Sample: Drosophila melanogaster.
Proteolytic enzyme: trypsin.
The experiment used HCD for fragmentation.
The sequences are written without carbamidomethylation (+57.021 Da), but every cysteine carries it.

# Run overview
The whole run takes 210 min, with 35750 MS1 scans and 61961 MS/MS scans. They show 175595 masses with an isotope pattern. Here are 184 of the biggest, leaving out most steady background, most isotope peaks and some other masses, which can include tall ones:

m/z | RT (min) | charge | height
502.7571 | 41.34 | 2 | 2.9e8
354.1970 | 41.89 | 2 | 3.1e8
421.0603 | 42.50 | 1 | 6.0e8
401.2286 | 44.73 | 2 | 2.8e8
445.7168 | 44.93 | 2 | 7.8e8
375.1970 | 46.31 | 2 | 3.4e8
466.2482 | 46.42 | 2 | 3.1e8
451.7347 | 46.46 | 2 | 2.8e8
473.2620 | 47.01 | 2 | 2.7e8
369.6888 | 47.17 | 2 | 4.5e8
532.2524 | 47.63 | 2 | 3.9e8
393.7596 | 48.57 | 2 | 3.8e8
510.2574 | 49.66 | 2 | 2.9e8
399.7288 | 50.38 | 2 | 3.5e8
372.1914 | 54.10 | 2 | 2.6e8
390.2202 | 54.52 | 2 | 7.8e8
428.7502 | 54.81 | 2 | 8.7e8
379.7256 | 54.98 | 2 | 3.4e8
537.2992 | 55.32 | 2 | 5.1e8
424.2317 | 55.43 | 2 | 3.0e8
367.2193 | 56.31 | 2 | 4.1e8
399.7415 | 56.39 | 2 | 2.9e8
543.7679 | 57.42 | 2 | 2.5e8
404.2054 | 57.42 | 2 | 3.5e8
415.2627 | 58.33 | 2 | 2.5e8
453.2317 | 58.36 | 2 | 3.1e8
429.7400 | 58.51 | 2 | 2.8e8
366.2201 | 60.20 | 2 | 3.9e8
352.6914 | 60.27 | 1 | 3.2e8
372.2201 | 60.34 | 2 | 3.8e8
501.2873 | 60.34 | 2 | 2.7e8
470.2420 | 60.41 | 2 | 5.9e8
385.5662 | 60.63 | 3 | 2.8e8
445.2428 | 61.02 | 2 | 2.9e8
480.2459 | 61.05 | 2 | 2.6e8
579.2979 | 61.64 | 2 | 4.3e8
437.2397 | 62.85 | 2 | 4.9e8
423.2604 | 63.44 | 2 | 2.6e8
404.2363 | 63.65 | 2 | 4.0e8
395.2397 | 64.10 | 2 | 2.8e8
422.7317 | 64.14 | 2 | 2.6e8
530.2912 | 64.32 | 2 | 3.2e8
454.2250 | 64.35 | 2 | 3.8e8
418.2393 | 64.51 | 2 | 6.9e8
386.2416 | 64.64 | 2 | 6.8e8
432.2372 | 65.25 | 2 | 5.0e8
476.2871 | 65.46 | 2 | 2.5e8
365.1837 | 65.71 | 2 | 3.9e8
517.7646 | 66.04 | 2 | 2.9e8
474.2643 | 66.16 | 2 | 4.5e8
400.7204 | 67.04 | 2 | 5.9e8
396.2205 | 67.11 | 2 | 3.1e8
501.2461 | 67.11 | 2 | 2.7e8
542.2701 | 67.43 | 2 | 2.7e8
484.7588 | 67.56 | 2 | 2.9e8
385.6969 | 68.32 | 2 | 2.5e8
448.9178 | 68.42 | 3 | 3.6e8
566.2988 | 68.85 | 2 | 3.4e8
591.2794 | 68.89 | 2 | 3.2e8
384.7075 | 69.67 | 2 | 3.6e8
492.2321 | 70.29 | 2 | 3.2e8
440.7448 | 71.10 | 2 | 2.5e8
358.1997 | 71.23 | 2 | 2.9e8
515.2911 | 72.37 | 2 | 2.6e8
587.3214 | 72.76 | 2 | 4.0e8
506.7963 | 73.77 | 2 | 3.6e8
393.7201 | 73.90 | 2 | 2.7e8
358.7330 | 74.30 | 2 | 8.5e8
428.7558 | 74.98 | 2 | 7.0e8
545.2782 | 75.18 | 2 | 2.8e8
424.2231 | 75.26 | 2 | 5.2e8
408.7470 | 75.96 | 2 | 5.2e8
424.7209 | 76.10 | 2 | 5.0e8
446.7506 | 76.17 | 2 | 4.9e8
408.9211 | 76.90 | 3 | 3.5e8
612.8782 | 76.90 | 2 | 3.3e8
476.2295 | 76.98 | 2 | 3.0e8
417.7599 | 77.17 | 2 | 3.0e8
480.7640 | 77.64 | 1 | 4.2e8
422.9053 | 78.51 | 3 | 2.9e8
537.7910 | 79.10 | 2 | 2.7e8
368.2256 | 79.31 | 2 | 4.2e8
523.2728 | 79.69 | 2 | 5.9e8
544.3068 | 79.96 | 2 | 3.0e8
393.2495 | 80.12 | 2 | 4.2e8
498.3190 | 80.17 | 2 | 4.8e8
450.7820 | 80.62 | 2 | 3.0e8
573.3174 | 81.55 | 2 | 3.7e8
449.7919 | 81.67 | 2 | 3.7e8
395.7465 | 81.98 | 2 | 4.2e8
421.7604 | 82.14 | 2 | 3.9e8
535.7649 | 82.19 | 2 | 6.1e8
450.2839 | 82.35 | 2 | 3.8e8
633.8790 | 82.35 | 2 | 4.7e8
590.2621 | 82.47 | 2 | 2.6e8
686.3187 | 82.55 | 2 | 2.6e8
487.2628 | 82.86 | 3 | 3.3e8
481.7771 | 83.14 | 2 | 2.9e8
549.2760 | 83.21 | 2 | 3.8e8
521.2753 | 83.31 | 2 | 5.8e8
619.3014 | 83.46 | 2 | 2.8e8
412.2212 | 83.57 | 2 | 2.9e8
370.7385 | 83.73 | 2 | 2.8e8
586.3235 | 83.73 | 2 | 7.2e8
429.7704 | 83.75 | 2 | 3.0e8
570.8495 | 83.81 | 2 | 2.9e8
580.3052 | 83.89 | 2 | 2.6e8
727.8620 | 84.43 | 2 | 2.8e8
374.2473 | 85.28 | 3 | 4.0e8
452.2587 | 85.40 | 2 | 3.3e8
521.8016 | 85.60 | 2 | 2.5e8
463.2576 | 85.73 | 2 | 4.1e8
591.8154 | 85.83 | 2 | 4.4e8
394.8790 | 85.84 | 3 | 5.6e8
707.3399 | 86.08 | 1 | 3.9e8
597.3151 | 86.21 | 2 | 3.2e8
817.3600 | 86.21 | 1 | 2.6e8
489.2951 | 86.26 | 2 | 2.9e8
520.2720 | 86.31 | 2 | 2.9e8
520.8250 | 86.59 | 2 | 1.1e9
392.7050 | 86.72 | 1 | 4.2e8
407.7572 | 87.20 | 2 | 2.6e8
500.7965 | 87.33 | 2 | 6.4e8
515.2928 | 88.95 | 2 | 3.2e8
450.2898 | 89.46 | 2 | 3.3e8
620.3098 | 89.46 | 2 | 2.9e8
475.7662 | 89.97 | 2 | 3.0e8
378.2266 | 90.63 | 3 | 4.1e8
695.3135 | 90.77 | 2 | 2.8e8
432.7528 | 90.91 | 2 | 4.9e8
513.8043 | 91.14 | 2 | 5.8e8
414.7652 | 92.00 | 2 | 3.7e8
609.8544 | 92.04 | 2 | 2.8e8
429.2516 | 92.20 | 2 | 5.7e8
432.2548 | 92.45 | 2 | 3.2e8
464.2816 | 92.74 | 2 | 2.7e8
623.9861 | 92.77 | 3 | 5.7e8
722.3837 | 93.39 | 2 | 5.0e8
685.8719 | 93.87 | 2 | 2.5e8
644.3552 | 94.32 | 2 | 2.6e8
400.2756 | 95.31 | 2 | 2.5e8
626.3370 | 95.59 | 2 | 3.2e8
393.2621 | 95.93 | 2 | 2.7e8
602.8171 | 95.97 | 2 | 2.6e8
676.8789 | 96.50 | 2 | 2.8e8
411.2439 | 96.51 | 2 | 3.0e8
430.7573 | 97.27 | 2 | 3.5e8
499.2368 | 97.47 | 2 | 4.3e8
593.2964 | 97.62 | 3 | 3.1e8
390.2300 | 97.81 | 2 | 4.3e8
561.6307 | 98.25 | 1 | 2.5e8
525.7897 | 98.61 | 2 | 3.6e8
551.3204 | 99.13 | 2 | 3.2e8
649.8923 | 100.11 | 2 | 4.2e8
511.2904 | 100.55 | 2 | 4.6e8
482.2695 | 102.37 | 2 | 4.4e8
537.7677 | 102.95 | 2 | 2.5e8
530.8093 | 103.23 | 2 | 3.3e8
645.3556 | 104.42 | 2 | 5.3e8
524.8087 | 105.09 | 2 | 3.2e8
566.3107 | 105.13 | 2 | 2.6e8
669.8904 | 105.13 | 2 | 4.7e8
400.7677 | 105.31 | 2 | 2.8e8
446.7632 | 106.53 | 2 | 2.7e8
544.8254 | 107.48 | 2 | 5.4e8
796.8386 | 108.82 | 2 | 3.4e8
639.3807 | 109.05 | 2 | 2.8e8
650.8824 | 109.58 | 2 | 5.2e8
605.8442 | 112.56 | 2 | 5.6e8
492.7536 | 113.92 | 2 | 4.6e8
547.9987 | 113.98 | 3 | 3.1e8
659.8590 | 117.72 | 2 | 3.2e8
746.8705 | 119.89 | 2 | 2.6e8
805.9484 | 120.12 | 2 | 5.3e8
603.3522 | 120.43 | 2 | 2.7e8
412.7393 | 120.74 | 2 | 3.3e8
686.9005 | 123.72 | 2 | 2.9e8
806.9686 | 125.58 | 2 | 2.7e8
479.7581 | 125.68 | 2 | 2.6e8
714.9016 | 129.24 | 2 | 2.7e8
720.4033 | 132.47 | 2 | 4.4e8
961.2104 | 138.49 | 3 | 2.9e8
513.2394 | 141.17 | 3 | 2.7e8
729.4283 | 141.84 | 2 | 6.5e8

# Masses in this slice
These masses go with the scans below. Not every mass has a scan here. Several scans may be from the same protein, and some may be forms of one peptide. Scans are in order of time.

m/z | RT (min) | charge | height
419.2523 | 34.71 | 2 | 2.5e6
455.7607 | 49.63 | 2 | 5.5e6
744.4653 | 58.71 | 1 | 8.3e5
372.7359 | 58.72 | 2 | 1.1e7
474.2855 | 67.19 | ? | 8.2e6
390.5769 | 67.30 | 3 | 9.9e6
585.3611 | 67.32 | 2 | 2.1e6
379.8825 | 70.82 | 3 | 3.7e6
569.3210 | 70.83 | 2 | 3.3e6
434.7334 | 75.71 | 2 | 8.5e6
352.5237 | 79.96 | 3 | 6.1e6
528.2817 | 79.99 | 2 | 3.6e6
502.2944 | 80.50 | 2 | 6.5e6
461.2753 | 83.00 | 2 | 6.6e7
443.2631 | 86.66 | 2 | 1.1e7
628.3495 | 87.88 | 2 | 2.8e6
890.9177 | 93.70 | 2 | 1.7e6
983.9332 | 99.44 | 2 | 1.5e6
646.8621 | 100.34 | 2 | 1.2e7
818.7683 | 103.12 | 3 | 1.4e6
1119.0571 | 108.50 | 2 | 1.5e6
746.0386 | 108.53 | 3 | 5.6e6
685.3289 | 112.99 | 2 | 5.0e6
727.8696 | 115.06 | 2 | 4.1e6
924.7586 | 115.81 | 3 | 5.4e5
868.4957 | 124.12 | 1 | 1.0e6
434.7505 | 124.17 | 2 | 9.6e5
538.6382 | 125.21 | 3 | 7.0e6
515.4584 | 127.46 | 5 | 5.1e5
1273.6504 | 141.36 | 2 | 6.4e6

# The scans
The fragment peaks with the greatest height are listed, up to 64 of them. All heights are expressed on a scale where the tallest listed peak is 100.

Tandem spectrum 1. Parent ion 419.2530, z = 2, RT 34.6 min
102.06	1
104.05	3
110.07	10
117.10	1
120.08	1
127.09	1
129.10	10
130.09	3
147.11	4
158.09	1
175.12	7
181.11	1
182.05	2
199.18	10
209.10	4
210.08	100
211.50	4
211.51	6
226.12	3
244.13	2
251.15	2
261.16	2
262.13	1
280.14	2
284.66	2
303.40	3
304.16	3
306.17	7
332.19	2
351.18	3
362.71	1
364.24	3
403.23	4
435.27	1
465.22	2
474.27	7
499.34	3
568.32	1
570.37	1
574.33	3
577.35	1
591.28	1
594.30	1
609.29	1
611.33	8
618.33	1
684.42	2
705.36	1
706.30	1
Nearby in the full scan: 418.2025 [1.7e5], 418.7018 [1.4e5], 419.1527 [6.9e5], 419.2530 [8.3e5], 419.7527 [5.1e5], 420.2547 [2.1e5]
Likeliest peptide: IIHAAANK
Reliability: 0.99
Source protein: Aldehyde dehydrogenase type III, isoform Q (Aldh-III, A0A0C4DHC8)
Explained peaks: imm(H) = 110.07 | y(1)-H2O = 129.10 | y(1)-NH3 = 130.09 | y(1) = 147.11 | a(2) = 199.18 | y(2)-NH3 = 244.13 | y(2) = 261.16 | internal-HAA = 280.14 | y(6)^2+ = 306.17 | y(3) = 332.19 | internal-HAAA = 351.18 | y(7)^2+ = 362.71 | b(3) = 364.24 | y(4) = 403.23 | b(4) = 435.27 | y(5) = 474.27 | b(6) = 577.35 | y(6)-NH3 = 594.30 | y(6) = 611.33

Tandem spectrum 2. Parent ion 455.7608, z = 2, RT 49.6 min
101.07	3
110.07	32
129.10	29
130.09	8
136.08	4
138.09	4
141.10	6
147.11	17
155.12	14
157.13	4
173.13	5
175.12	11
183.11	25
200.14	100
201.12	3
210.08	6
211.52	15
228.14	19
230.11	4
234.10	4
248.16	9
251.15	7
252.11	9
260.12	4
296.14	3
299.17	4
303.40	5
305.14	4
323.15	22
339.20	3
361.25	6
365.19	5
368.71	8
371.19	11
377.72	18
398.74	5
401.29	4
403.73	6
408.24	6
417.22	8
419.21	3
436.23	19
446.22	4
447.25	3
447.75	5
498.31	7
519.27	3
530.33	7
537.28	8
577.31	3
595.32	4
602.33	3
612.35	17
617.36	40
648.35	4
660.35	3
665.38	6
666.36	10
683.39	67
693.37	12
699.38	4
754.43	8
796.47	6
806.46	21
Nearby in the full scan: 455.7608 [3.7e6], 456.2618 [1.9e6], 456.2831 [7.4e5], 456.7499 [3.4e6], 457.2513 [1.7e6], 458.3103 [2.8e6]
Likeliest peptide: NLANHLTK
Reliability: 0.99
Source protein: GH17516p (Dmel\CG8768, Q8T0N5)
Explained peaks: imm(H) = 110.07 | y(1)-H2O = 129.10 | y(1)-NH3 = 130.09 | y(1) = 147.11 | a(2) = 200.14 | b(2) = 228.14 | y(2) = 248.16 | internal-HL = 251.15 | internal-NH = 252.11 | b(3) = 299.17 | internal-ANH = 323.15 | y(3) = 361.25 | internal-NHL = 365.19 | y(7)^2+ = 398.74 | internal-LANH = 436.23 | p-NH3^2+ = 447.25 | y(4) = 498.31 | y(5)-NH3 = 595.32 | y(5) = 612.35 | y(6)-H2O = 665.38 | y(6)-NH3 = 666.36 | y(6) = 683.39 | y(7) = 796.47

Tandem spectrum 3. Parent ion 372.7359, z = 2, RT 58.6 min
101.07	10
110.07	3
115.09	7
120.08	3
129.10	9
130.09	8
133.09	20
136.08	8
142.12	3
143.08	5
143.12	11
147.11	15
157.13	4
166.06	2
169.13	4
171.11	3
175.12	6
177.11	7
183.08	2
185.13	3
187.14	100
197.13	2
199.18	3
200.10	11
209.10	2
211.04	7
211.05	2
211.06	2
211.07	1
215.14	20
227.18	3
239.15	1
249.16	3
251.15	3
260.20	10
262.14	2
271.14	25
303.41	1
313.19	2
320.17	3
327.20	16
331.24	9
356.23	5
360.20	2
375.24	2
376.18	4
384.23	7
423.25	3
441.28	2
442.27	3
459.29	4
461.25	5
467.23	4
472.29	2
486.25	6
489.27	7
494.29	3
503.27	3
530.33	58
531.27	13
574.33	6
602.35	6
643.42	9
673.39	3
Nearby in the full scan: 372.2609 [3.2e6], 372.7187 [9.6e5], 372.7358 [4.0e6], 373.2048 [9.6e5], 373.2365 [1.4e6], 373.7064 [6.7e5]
Likeliest peptide: TLAQAIK
Reliability: 0.99
Source protein: GH17516p (Dmel\CG8768, Q8T0N5)
Explained peaks: imm(Q) = 101.07 | y(1)-H2O = 129.10 | y(1)-NH3 = 130.09 | y(1) = 147.11 | internal-LA-CO = 157.13 | internal-LA = 185.13 | a(2) = 187.14 | b(2)-H2O = 197.13 | internal-AQ = 200.10 | b(2) = 215.14 | y(2) = 260.20 | internal-AQA = 271.14 | internal-LAQ = 313.19 | y(3) = 331.24 | internal-LAQA = 384.23 | y(4)-H2O = 441.28 | y(4)-NH3 = 442.27 | y(4) = 459.29 | y(5) = 530.33 | y(6) = 643.42

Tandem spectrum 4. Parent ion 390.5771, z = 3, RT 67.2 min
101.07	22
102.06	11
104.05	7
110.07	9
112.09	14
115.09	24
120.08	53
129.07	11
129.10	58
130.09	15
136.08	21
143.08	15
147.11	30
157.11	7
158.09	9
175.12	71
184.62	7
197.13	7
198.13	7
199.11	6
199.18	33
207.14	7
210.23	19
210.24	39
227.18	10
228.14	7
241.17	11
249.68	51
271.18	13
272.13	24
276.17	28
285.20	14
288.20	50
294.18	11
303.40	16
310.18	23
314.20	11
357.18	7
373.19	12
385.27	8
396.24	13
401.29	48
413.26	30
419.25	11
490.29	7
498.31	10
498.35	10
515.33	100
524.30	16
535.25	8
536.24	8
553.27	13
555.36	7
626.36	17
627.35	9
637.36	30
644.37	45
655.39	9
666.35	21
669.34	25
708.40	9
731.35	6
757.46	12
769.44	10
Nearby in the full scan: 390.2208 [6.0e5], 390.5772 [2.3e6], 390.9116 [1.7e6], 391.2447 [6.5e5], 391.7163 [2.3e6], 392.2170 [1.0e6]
Likeliest peptide: RKQLENLLR
Reliability: 0.99
Source protein: Aldehyde dehydrogenase type III, isoform Q (Aldh-III, A0A0C4DHC8)
Explained peaks: imm(Q) = 101.07 | imm(E) = 102.06 | imm(R-NH3) = 112.09 | y(1)-H2O = 157.11 | y(1)-NH3 = 158.09 | y(1) = 175.12 | b(3)-H2O^2+ = 198.13 | b(3)^2+ = 207.14 | y(2)-NH3 = 271.18 | b(2) = 285.20 | y(2) = 288.20 | internal-LEN = 357.18 | a(3) = 385.27 | b(3)-NH3 = 396.24 | y(3) = 401.29 | b(3) = 413.26 | b(8)^2+ = 498.31 | y(4) = 515.33 | y(5)-H2O = 626.36 | y(5)-NH3 = 627.35 | y(5) = 644.37 | b(5) = 655.39 | y(6) = 757.46 | b(6) = 769.44

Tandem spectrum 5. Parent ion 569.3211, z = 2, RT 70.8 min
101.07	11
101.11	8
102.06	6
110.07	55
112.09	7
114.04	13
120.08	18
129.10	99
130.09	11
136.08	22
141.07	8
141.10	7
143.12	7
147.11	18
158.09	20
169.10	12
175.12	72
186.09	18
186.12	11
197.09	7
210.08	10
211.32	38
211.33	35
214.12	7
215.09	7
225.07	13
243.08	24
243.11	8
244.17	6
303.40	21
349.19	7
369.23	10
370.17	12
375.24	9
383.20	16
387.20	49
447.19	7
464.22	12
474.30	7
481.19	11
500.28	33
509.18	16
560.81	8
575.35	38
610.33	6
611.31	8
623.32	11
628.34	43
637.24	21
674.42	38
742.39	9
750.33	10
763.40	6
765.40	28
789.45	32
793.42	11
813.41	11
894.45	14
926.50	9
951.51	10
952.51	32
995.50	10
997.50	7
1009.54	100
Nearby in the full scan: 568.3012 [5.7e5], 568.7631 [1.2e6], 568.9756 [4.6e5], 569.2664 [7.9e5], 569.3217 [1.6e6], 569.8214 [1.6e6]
Likeliest peptide: KGYDVTVISR
Reliability: 0.99
Source protein: GH17516p (Dmel\CG8768, Q8T0N5)
Explained peaks: a(1) = 101.11 | imm(R-NH3) = 112.09 | imm(Y) = 136.08 | y(1)-NH3 = 158.09 | b(2)-NH3 = 169.10 | y(1) = 175.12 | b(2) = 186.12 | b(3) = 349.19 | y(3) = 375.24 | b(4)-NH3 = 447.19 | b(4) = 464.22 | y(4) = 474.30 | p-NH3^2+ = 560.81 | y(5) = 575.35 | y(6) = 674.42 | b(7) = 763.40 | y(7) = 789.45 | y(8) = 952.51 | y(9) = 1009.54

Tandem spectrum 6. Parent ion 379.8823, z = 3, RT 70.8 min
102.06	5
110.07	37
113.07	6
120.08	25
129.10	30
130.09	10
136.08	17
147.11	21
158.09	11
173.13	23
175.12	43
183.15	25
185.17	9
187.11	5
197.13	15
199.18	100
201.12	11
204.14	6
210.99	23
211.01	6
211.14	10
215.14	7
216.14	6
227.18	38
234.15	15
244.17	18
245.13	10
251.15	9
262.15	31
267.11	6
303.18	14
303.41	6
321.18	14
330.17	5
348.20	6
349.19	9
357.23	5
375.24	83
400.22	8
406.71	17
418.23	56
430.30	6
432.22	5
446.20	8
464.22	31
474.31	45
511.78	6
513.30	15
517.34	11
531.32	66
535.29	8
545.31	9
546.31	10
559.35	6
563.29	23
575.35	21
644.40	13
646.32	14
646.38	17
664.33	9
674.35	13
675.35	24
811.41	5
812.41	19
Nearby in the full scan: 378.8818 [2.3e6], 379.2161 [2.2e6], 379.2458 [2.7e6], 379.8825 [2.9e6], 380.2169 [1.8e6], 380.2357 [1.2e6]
The same neutral mass as scan 5, in a different charge state and at about the same time. The peaks in common include that scan's b(3), b(4), y(1), y(3), y(4) and y(5).
Likeliest peptide: KGYDVTVISR
Reliability: 0.99
Source protein: GH17516p (Dmel\CG8768, Q8T0N5)
Explained peaks: imm(Y) = 136.08 | y(1)-NH3 = 158.09 | y(1) = 175.12 | y(2)-NH3 = 245.13 | y(2) = 262.15 | b(3) = 349.19 | y(3)-H2O = 357.23 | y(3) = 375.24 | b(4)-H2O = 446.20 | b(4) = 464.22 | y(4) = 474.31 | a(5) = 535.29 | b(5) = 563.29 | y(5) = 575.35 | b(6)-H2O = 646.32 | b(6) = 664.33
Probable co-eluting peptide: IPLHELEQR, 3+, precursor 378.88. Ions: b(2) = 211.14 | y(2) = 303.18 | y(3) = 432.22 | y(4) = 545.31 | y(5) = 674.35 | y(6) = 811.41

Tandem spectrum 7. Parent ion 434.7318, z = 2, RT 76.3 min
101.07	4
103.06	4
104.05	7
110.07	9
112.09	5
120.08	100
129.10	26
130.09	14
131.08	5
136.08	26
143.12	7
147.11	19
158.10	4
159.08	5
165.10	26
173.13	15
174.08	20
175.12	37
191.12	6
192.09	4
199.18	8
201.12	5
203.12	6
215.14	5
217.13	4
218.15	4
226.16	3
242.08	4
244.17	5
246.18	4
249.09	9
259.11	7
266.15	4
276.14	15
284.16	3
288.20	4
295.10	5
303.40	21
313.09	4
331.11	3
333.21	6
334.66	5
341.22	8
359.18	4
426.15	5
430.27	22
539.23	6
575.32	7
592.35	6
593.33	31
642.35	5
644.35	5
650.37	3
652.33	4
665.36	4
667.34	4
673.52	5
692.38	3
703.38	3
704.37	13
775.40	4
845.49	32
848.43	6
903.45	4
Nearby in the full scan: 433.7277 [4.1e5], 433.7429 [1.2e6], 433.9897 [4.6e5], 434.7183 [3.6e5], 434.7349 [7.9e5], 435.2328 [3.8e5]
Likeliest peptide: FQYPSVK
Reliability: 0.90
Source protein: GH17516p (Dmel\CG8768, Q8T0N5)
Explained peaks: imm(Q) = 101.07 | imm(F) = 120.08 | y(1)-H2O = 129.10 | y(1)-NH3 = 130.09 | imm(Y) = 136.08 | y(1) = 147.11 | y(2) = 246.18 | b(2)-NH3 = 259.11 | internal-PSV-H2O = 266.15 | b(2) = 276.14 | internal-PSV = 284.16 | y(3) = 333.21 | y(4) = 430.27 | y(5)-H2O = 575.32 | y(5) = 593.33 | y(6)-H2O = 703.38 | y(6)-NH3 = 704.37

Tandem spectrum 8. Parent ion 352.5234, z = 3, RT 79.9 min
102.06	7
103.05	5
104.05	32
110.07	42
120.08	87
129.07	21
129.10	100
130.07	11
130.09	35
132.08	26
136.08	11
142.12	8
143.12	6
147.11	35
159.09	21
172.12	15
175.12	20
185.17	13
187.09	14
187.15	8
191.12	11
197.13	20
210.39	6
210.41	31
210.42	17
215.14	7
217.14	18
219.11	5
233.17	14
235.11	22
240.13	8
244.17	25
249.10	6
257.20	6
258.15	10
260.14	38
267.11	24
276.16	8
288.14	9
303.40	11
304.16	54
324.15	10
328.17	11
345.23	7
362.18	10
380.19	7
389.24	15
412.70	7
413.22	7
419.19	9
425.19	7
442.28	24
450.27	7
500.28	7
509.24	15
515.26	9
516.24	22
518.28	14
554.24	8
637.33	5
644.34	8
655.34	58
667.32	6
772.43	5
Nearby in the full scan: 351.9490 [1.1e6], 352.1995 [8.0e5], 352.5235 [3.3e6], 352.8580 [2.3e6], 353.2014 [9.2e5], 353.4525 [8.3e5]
Likeliest peptide: ITWHELEK
Reliability: 0.99
Source protein: GH17516p (Dmel\CG8768, Q8T0N5)
Explained peaks: imm(E) = 102.06 | imm(H) = 110.07 | y(1)-H2O = 129.10 | y(1)-NH3 = 130.09 | y(1) = 147.11 | imm(W) = 159.09 | a(2) = 187.15 | b(2)-H2O = 197.13 | b(2) = 215.14 | y(2)-H2O = 258.15 | y(2) = 276.16 | y(5)^2+ = 328.17 | internal-HEL-H2O = 362.18 | internal-HEL = 380.19 | y(3) = 389.24 | y(6)-NH3^2+ = 412.70 | internal-TWH = 425.19 | y(4)-H2O = 500.28 | internal-HELE = 509.24 | y(4) = 518.28 | internal-TWHE = 554.24 | y(5)-H2O = 637.33 | y(5) = 655.34 | b(5) = 667.32

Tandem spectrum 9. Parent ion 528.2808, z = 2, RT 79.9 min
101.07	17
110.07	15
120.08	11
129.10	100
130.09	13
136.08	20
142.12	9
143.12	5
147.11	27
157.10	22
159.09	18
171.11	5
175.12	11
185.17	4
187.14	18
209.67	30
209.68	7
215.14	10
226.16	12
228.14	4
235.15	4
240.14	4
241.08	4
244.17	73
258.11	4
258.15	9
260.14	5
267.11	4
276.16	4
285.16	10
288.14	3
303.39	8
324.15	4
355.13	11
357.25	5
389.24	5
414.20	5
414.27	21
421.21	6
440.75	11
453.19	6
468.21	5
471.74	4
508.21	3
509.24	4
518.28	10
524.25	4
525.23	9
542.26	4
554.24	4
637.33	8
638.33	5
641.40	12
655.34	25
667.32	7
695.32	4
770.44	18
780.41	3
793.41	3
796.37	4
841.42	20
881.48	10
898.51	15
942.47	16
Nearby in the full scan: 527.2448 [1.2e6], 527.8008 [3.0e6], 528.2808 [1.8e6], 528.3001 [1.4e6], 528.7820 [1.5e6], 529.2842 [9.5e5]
The same neutral mass as scan 8, at another charge and at about the same time. Shared peaks include that scan's b(2), b(5), y(1), y(2), y(3), y(4) and y(5).
Likeliest peptide: ITWHELEK
Reliability: 0.99
Source protein: GH17516p (Dmel\CG8768, Q8T0N5)
Explained peaks: imm(H) = 110.07 | y(1)-H2O = 129.10 | y(1)-NH3 = 130.09 | y(1) = 147.11 | imm(W) = 159.09 | a(2) = 187.14 | b(2) = 215.14 | y(2)-H2O = 258.15 | y(2) = 276.16 | y(3) = 389.24 | y(6)^2+ = 421.21 | internal-WHE = 453.19 | y(7)^2+ = 471.74 | internal-HELE = 509.24 | y(4) = 518.28 | internal-TWHE = 554.24 | y(5)-H2O = 637.33 | y(5) = 655.34 | b(5) = 667.32 | b(6) = 780.41 | y(6) = 841.42 | y(7) = 942.47

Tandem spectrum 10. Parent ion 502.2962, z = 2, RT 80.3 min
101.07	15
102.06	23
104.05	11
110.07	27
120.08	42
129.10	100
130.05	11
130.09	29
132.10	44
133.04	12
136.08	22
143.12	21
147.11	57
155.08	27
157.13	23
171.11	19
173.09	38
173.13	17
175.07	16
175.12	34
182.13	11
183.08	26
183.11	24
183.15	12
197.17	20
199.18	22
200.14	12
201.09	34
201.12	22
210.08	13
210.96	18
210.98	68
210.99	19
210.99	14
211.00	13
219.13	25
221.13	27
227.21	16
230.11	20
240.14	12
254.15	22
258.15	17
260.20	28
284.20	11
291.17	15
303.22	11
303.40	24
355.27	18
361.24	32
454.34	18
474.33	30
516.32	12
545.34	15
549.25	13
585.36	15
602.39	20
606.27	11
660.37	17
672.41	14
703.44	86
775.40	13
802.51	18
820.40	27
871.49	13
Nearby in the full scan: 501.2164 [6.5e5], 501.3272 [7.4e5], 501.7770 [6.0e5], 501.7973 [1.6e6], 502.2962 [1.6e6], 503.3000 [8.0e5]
Likeliest peptide: EAVTQLTLK isolated at M+1
Reliability: 0.99
Source protein: GH17516p (Dmel\CG8768, Q8T0N5)
Explained peaks: imm(Q) = 101.07 | a(1) = 102.06 | y(1)-H2O = 129.10 | y(1)-NH3 = 130.09 | y(1) = 147.11 | a(2) = 173.09 | b(2)-H2O = 183.08 | b(2) = 201.09 | y(2) = 260.20 | y(3) = 361.24 | y(4) = 474.33 | y(5)-NH3 = 585.36 | y(5) = 602.39 | y(6) = 703.44 | y(7) = 802.51

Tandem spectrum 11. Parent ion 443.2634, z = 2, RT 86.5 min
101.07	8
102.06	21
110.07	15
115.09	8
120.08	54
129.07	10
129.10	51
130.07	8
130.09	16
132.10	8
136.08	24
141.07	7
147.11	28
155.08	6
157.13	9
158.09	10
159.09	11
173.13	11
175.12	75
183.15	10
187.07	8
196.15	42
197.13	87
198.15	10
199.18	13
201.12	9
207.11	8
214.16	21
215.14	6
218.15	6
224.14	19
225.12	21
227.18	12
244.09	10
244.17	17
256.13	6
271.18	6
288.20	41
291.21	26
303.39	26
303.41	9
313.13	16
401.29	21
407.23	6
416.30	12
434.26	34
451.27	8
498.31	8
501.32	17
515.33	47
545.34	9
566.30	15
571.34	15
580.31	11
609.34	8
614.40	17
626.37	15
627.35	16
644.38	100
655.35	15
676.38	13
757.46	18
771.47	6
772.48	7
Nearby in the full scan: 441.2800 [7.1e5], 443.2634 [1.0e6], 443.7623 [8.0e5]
Relative to scan 4, the neutral mass is about 284.20 Da lighter. The peaks in common include scan 4's y(1), y(2), y(3), y(4), y(5) and y(6).
Likeliest peptide: QLENLLR
Reliability: 0.99
Source protein: Aldehyde dehydrogenase type III, isoform Q (Aldh-III, A0A0C4DHC8)
Explained peaks: a(1) = 101.07 | imm(E) = 102.06 | y(1)-NH3 = 158.09 | y(1) = 175.12 | a(2) = 214.16 | b(2)-H2O = 224.14 | b(2)-NH3 = 225.12 | y(2)-NH3 = 271.18 | y(2) = 288.20 | y(3) = 401.29 | p-H2O^2+ = 434.26 | y(4)-NH3 = 498.31 | y(4) = 515.33 | b(5)-H2O = 580.31 | y(5)-H2O = 626.37 | y(5)-NH3 = 627.35 | y(5) = 644.38 | y(6) = 757.46

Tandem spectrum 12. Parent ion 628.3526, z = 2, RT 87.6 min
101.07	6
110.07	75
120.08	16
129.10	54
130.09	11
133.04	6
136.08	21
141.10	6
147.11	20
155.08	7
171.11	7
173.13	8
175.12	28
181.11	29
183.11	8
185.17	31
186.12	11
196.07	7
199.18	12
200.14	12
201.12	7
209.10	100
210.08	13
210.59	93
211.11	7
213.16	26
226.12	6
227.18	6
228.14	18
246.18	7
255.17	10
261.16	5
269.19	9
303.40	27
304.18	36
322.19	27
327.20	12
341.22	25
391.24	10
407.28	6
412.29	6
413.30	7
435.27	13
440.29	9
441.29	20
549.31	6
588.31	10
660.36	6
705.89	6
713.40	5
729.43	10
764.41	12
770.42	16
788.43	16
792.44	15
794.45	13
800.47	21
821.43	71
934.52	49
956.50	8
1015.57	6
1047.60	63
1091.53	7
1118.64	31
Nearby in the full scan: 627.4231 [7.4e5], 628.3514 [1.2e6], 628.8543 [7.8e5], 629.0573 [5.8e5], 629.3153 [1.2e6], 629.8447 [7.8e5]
Likeliest peptide: HALIGGGTGFIGR
Reliability: 0.99
Source protein: GH17516p (Dmel\CG8768, Q8T0N5)
Explained peaks: imm(H) = 110.07 | imm(F) = 120.08 | internal-IG = 171.11 | y(1) = 175.12 | a(2) = 181.11 | internal-LI-CO = 199.18 | b(2) = 209.10 | internal-LI = 227.18 | internal-IGG = 228.14 | b(3)-H2O = 304.18 | b(3) = 322.19 | internal-LIGG = 341.22 | a(4) = 407.28 | b(4) = 435.27 | b(6) = 549.31 | b(9) = 764.41 | y(9) = 821.43 | y(10) = 934.52 | y(11) = 1047.60 | y(12) = 1118.64

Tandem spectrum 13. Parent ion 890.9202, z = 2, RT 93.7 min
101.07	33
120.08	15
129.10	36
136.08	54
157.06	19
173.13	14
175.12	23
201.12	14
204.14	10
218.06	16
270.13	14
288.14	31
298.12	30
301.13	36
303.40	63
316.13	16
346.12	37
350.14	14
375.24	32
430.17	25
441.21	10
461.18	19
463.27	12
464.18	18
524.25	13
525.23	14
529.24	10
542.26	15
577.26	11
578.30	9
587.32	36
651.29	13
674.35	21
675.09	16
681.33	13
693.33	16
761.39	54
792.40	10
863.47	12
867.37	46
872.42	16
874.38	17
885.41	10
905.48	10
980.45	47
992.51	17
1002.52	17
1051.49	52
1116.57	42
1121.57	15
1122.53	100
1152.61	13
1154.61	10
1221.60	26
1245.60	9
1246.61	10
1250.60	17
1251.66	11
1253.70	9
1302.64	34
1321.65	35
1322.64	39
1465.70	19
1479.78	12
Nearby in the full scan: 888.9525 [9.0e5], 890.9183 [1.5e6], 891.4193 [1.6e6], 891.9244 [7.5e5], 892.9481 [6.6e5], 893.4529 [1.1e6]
Likeliest peptide: EWYGENIQSSPDLSR
Reliability: 0.90
Source protein: Aldehyde dehydrogenase type III, isoform Q (Aldh-III, A0A0C4DHC8)
Explained peaks: imm(Q) = 101.07 | imm(Y) = 136.08 | y(1) = 175.12 | a(2) = 288.14 | b(2)-H2O = 298.12 | b(2) = 316.13 | internal-YGE = 350.14 | y(3) = 375.24 | b(3)-H2O = 461.18 | internal-YGEN = 464.18 | y(5) = 587.32 | y(6) = 674.35 | y(7) = 761.39 | y(8)-NH3 = 872.42 | b(7)-H2O = 874.38 | y(9) = 1002.52 | y(10) = 1116.57 | y(12) = 1302.64 | y(13) = 1465.70

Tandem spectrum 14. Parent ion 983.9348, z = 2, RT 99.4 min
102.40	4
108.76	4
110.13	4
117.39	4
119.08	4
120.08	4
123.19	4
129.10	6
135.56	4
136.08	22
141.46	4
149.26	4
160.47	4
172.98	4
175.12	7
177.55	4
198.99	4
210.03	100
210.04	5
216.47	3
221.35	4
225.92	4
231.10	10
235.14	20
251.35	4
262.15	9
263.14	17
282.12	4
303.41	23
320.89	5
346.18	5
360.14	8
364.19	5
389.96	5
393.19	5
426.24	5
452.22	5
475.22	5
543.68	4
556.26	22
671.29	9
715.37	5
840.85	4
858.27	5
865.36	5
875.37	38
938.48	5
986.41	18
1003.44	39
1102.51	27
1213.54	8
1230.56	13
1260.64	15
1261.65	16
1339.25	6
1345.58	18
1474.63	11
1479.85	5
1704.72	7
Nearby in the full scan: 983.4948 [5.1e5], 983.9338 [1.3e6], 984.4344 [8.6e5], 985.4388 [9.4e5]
Likeliest peptide: VYTEEDQVQGFDYMSR
Reliability: 0.99
Source protein: GH17516p (Dmel\CG8768, Q8T0N5)
Explained peaks: imm(F) = 120.08 | imm(Y) = 136.08 | y(1) = 175.12 | internal-TE = 231.10 | a(2) = 235.14 | y(2) = 262.15 | b(2) = 263.14 | b(3)-H2O = 346.18 | internal-TEE = 360.14 | b(3) = 364.19 | y(3) = 393.19 | b(4)-H2O = 475.22 | y(4) = 556.26 | y(5) = 671.29 | b(7) = 865.36 | y(7) = 875.37 | y(8)-NH3 = 986.41 | y(8) = 1003.44 | y(9) = 1102.51 | y(10)-NH3 = 1213.54 | y(10) = 1230.56 | y(11) = 1345.58 | y(12) = 1474.63 | y(14) = 1704.72

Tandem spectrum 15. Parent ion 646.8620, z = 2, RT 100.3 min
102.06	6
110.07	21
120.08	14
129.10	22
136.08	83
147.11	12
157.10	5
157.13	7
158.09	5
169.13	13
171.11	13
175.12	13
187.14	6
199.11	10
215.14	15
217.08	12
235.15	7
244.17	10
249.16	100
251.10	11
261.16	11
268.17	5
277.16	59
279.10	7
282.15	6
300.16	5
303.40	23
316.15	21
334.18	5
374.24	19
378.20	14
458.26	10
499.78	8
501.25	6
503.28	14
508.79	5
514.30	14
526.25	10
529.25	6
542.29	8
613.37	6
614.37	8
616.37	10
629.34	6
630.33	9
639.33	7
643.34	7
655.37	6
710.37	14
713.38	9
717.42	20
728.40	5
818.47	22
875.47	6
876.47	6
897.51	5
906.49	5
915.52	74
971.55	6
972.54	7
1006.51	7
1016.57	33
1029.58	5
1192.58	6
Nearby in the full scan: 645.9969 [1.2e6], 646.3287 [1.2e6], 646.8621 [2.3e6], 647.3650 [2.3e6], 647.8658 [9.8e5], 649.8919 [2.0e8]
Likeliest peptide: YLTPTTLELGGK
Reliability: 0.99
Source protein: Aldehyde dehydrogenase type III, isoform Q (Aldh-III, A0A0C4DHC8)
Explained peaks: imm(E) = 102.06 | y(1)-H2O = 129.10 | imm(Y) = 136.08 | y(1) = 147.11 | internal-LG = 171.11 | internal-LT-CO = 187.14 | internal-TP = 199.11 | internal-LT = 215.14 | a(2) = 249.16 | y(3) = 261.16 | b(2) = 277.16 | internal-TPT-H2O = 282.15 | internal-TPT = 300.16 | y(4) = 374.24 | b(3) = 378.20 | y(9)^2+ = 458.26 | y(10)-H2O^2+ = 499.78 | y(5) = 503.28 | y(10)^2+ = 508.79 | internal-PTTLE = 542.29 | y(6) = 616.37 | internal-PTTLEL = 655.37 | y(7) = 717.42 | y(8) = 818.47 | y(9)-H2O = 897.51 | y(9) = 915.52 | y(10) = 1016.57

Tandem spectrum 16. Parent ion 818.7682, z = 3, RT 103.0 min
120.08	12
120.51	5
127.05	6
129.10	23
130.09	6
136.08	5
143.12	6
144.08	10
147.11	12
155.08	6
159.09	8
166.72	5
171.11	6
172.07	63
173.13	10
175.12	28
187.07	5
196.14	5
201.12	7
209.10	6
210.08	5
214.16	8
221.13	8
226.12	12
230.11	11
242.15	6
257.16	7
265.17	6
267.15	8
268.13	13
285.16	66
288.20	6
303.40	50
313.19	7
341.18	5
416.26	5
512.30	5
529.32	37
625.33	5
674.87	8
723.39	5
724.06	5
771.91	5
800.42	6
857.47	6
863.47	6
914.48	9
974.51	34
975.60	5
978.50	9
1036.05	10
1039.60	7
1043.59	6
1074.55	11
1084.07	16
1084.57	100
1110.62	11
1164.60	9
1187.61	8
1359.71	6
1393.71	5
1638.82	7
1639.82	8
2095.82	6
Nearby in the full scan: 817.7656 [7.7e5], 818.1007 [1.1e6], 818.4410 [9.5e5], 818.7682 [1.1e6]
Likeliest peptide: NGIPGSVNAVVNATGQNTLDPTRR isolated at M+3
Reliability: 0.40
Competing matches: NGIPGSVN[+0.9840]AVVNATGQNTLDPTRR isolated at M+2 (0.40)
A deamidated peptide is hard to tell from a heavier isotope of the unmodified one.
Source protein: GH17516p (Dmel\CG8768, Q8T0N5), if the peptide is right
Explained peaks (top candidate): a(2) = 144.08 | b(2) = 172.07 | y(1) = 175.12 | internal-ATG = 230.11 | a(3) = 257.16 | y(4)^2+ = 265.17 | b(3)-H2O = 267.15 | b(3)-NH3 = 268.13 | b(3) = 285.16 | internal-VVN = 313.19 | internal-PGSV = 341.18 | y(4)-NH3 = 512.30 | y(4) = 529.32 | b(7) = 625.33 | y(14)^2+ = 771.91 | y(21)^2+ = 1084.07 | y(21)^2+ M+1 = 1084.57

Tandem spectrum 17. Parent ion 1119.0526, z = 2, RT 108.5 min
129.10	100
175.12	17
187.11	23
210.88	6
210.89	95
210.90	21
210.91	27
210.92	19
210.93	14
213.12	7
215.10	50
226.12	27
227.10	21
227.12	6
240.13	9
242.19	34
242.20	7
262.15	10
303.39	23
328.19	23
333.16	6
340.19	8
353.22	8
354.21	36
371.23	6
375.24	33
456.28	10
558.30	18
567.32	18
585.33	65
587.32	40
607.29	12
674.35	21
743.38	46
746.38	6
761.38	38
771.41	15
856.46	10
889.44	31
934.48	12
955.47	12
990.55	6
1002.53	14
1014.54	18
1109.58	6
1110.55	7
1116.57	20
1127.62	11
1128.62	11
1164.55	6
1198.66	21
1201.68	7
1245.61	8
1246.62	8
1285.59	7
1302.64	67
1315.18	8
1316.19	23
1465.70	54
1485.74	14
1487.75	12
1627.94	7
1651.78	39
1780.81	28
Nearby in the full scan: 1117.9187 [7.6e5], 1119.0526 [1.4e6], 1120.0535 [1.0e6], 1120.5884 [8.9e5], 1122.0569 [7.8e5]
Likeliest peptide: DVLKEWYGENIQSSPDLSR isolated at M+1
Reliability: 0.99
Source protein: Aldehyde dehydrogenase type III, isoform Q (Aldh-III, A0A0C4DHC8)
Explained peaks: y(1) = 175.12 | a(2) = 187.11 | b(2) = 215.10 | internal-LK = 242.19 | y(2) = 262.15 | b(3) = 328.19 | internal-LKE-H2O = 353.22 | internal-LKE = 371.23 | y(3) = 375.24 | b(4) = 456.28 | b(5)-H2O = 567.32 | b(5) = 585.33 | y(5) = 587.32 | internal-KEWY = 607.29 | y(6) = 674.35 | y(7) = 761.38 | b(6) = 771.41 | y(8) = 889.44 | b(7) = 934.48 | y(9) = 1002.53 | y(10) = 1116.57 | y(11) = 1245.61 | y(11) M+1 = 1246.62 | y(12) = 1302.64 | y(13) = 1465.70 | y(14) = 1651.78 | y(15) = 1780.81

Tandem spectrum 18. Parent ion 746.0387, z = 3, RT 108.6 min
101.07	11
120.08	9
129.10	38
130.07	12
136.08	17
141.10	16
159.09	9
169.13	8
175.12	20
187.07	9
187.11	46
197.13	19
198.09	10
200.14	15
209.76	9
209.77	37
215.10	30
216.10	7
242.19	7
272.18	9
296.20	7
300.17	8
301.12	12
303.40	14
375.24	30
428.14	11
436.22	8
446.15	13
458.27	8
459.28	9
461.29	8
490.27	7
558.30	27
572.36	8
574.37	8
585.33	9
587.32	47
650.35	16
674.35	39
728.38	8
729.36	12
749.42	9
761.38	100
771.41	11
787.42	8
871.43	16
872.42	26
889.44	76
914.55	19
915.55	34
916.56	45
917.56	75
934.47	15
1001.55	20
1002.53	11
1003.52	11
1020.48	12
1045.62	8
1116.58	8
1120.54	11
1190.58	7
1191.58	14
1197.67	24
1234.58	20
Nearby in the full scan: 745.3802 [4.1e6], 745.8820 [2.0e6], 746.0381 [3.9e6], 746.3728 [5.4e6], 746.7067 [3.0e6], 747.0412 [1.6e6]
Compared with scan 13, this peptide measures about 455.27 Da heavier. Recurring here: that scan's y(1), y(3), y(5), y(6), y(7), y(9) and y(10). Shifted by that mass: that scan's b(2) to 771.41 (b(6) here).
Likeliest peptide: DVLKEWYGENIQSSPDLSR
Reliability: 0.99
Source protein: Aldehyde dehydrogenase type III, isoform Q (Aldh-III, A0A0C4DHC8)
Explained peaks: imm(Q) = 101.07 | imm(Y) = 136.08 | imm(W) = 159.09 | y(1) = 175.12 | internal-GE = 187.07 | a(2) = 187.11 | internal-QS-H2O = 198.09 | b(2) = 215.10 | internal-QS = 216.10 | internal-LK = 242.19 | internal-GEN = 301.12 | y(3) = 375.24 | y(8)-H2O^2+ = 436.22 | y(4) = 490.27 | b(5) = 585.33 | y(5) = 587.32 | y(6) = 674.35 | b(12)-H2O^2+ = 729.36 | y(7) = 761.38 | b(6) = 771.41 | y(8)-H2O = 871.43 | y(8)-NH3 = 872.42 | y(8) = 889.44 | b(7) = 934.47 | y(9) = 1002.53 | y(10) = 1116.58 | b(9) = 1120.54 | b(10) = 1234.58

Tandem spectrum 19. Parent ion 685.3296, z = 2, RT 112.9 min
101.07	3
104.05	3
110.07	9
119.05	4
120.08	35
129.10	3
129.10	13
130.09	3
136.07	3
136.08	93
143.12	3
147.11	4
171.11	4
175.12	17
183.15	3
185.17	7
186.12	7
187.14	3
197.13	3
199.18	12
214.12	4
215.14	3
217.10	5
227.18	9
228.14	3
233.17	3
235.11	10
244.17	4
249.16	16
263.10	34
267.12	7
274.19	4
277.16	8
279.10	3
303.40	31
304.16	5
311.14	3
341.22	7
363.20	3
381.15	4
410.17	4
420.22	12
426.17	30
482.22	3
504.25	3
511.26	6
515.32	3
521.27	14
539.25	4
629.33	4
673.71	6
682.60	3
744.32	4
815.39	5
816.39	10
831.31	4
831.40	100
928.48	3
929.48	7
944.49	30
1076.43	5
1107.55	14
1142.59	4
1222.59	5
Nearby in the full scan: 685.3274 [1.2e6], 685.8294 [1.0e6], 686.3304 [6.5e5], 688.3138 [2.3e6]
Likeliest peptide: FDYIFYTGSTR
Reliability: 0.99
Source protein: Aldehyde dehydrogenase type III, isoform Q (Aldh-III, A0A0C4DHC8)
Explained peaks: imm(F) = 120.08 | imm(Y) = 136.08 | y(1) = 175.12 | a(2) = 235.11 | internal-YI-CO = 249.16 | b(2) = 263.10 | internal-YI = 277.16 | internal-DY = 279.10 | internal-FY = 311.14 | y(3) = 363.20 | y(4) = 420.22 | b(3) = 426.17 | y(5)-NH3 = 504.25 | a(4) = 511.26 | y(5) = 521.27 | b(4) = 539.25 | y(7) = 831.40 | y(8) = 944.49 | y(9) = 1107.55 | y(10) = 1222.59

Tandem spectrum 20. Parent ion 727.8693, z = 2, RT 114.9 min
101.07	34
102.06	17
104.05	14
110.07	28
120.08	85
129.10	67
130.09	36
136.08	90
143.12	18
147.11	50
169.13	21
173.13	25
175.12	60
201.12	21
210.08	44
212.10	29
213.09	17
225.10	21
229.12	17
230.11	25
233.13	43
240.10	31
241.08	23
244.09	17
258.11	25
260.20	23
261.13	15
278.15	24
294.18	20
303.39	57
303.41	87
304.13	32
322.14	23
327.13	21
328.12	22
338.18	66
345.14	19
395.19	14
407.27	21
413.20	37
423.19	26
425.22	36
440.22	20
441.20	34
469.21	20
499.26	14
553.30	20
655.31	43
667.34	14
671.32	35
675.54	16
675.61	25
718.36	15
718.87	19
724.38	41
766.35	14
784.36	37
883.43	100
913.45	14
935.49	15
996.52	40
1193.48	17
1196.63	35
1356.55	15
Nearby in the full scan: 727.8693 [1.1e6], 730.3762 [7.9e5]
Likeliest peptide: QESLIVETEFMK isolated at M+1
Reliability: 0.99
Source protein: Aldehyde dehydrogenase type III, isoform Q (Aldh-III, A0A0C4DHC8)
Explained peaks: a(1) = 101.07 | imm(E) = 102.06 | imm(M) = 104.05 | imm(F) = 120.08 | y(1)-H2O = 129.10 | y(1)-NH3 = 130.09 | y(1) = 147.11 | internal-SL-CO = 173.13 | internal-SL = 201.12 | internal-VE = 229.12 | a(2) = 230.11 | b(2)-H2O = 240.10 | b(2)-NH3 = 241.08 | b(2) = 258.11 | y(2)-NH3 = 261.13 | y(2) = 278.15 | b(3)-H2O = 327.13 | b(3)-NH3 = 328.12 | b(3) = 345.14 | y(3) = 425.22 | b(4)-H2O = 440.22 | b(4)-NH3 = 441.20 | b(5)-H2O = 553.30 | y(5) = 655.31 | p-H2O^2+ = 718.36 | p-H2O^2+ M+1 = 718.87 | y(6)-H2O = 766.35 | y(6) = 784.36 | y(7) = 883.43 | y(8) = 996.52 | y(10) = 1196.63

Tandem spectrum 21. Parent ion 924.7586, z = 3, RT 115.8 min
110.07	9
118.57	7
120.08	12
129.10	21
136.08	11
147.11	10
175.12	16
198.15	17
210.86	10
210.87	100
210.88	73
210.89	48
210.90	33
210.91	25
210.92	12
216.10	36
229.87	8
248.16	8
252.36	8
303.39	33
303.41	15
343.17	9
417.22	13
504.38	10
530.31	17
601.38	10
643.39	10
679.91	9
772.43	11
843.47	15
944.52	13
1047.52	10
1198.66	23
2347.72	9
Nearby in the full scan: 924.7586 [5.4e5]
Likeliest peptide: YLDNDCYPVVCGGPSETAELLNQR isolated at M+2
Reliability: 0.85
Source protein: Aldehyde dehydrogenase type III, isoform Q (Aldh-III, A0A0C4DHC8)
Explained peaks: imm(Y) = 136.08 | y(1) = 175.12 | y(3) = 417.22 | y(4) = 530.31 | y(5) = 643.39 | y(6) = 772.43 | y(7) = 843.47 | y(8) = 944.52

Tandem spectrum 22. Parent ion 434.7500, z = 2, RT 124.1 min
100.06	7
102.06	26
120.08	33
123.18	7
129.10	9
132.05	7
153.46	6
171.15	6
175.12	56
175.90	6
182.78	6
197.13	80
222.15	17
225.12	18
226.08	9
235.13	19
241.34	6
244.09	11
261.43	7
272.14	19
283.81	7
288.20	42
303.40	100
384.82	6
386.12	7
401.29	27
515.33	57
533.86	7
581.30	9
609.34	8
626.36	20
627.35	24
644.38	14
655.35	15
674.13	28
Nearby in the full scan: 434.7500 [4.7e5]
Relative to scan 11, the neutral mass is about 17.03 Da lighter. Shared peaks include scan 11's y(1), y(2), y(3), y(4) and y(5).
Likeliest peptide: [-17.0265]-QLENLLR
Reliability: 0.99
Source protein: Aldehyde dehydrogenase type III, isoform Q (Aldh-III, A0A0C4DHC8)
Explained peaks: imm(E) = 102.06 | y(1) = 175.12 | a(2) = 197.13 | b(2) = 225.12 | internal-EN-H2O = 226.08 | internal-EN = 244.09 | y(2) = 288.20 | y(3) = 401.29 | y(4) = 515.33 | b(5) = 581.30 | y(5)-H2O = 626.36 | y(5)-NH3 = 627.35 | y(5) = 644.38

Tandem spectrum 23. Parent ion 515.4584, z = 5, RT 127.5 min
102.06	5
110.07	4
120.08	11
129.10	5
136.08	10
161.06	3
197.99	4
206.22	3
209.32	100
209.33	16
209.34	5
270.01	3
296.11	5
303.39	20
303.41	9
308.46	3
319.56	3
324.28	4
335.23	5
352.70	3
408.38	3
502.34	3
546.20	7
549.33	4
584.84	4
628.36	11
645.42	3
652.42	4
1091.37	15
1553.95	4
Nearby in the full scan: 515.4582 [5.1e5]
Likeliest peptide: CYEEHENEIISALEADLRRPK isolated at M+1
Reliability: 0.90
Source protein: Aldehyde dehydrogenase type III, isoform Q (Aldh-III, A0A0C4DHC8)
Explained peaks: imm(E) = 102.06 | imm(H) = 110.07 | y(1)-H2O = 129.10 | imm(Y) = 136.08 | a(2) = 296.11 | y(5)^2+ = 335.23 | b(8)^2+ = 546.20 | y(9)^2+ = 549.33 | y(10)^2+ = 584.84 | y(11)^2+ = 628.36 | b(8) = 1091.37

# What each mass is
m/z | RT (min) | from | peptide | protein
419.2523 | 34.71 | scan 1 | IIHAAANK | Aldh-III
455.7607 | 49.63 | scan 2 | NLANHLTK | GH17516p (Q8T0N5)
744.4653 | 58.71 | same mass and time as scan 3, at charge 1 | TLAQAIK | GH17516p (Q8T0N5)
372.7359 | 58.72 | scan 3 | TLAQAIK | GH17516p (Q8T0N5)
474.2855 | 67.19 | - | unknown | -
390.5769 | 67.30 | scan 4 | RKQLENLLR | Aldh-III
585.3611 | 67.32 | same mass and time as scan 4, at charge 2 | RKQLENLLR | Aldh-III
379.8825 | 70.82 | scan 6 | KGYDVTVISR | GH17516p (Q8T0N5)
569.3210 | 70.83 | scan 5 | KGYDVTVISR | GH17516p (Q8T0N5)
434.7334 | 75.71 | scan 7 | FQYPSVK | GH17516p (Q8T0N5)
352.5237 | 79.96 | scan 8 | ITWHELEK | GH17516p (Q8T0N5)
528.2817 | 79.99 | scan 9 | ITWHELEK | GH17516p (Q8T0N5)
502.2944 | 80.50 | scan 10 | EAVTQLTLK isolated at M+1 | GH17516p (Q8T0N5)
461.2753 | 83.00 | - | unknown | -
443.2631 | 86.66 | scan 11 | QLENLLR | Aldh-III
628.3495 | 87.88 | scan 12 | HALIGGGTGFIGR | GH17516p (Q8T0N5)
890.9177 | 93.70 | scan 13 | EWYGENIQSSPDLSR | Aldh-III
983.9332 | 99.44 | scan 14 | VYTEEDQVQGFDYMSR | GH17516p (Q8T0N5)
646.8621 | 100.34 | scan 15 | YLTPTTLELGGK | Aldh-III
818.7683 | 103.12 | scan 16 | NGIPGSVNAVVNATGQNTLDPTRR isolated at M+3 (only a guess) | GH17516p (Q8T0N5), if the peptide is right
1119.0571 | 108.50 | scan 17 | DVLKEWYGENIQSSPDLSR isolated at M+1 | Aldh-III
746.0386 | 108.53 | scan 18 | DVLKEWYGENIQSSPDLSR | Aldh-III
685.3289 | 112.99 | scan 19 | FDYIFYTGSTR | Aldh-III
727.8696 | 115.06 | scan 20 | QESLIVETEFMK isolated at M+1 | Aldh-III
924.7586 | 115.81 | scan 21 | YLDNDCYPVVCGGPSETAELLNQR isolated at M+2 | Aldh-III
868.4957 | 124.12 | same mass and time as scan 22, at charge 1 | [-17.0265]-QLENLLR | Aldh-III
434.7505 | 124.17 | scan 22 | [-17.0265]-QLENLLR | Aldh-III
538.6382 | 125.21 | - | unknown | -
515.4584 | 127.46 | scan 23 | CYEEHENEIISALEADLRRPK isolated at M+1 | Aldh-III
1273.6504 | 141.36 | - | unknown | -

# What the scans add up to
- Scans 1, 4, 11, 13, 15, 17, 18, 19, 20, 21, 22 and 23: 10 peptides of Aldehyde dehydrogenase type III, isoform Q (Aldh-III, A0A0C4DHC8). These scans cover residues 93-134, 223-257, 261-280 and 332-350 of its 564 residues.
- Scans 2, 3, 5, 6, 7, 8, 9, 10, 12 and 14: 8 peptides of GH17516p (Dmel\CG8768, Q8T0N5). These scans cover residues 9-39, 46-53, 96-102, 126-141 and 286-301 of its 302 residues. Scan 16 may belong here too.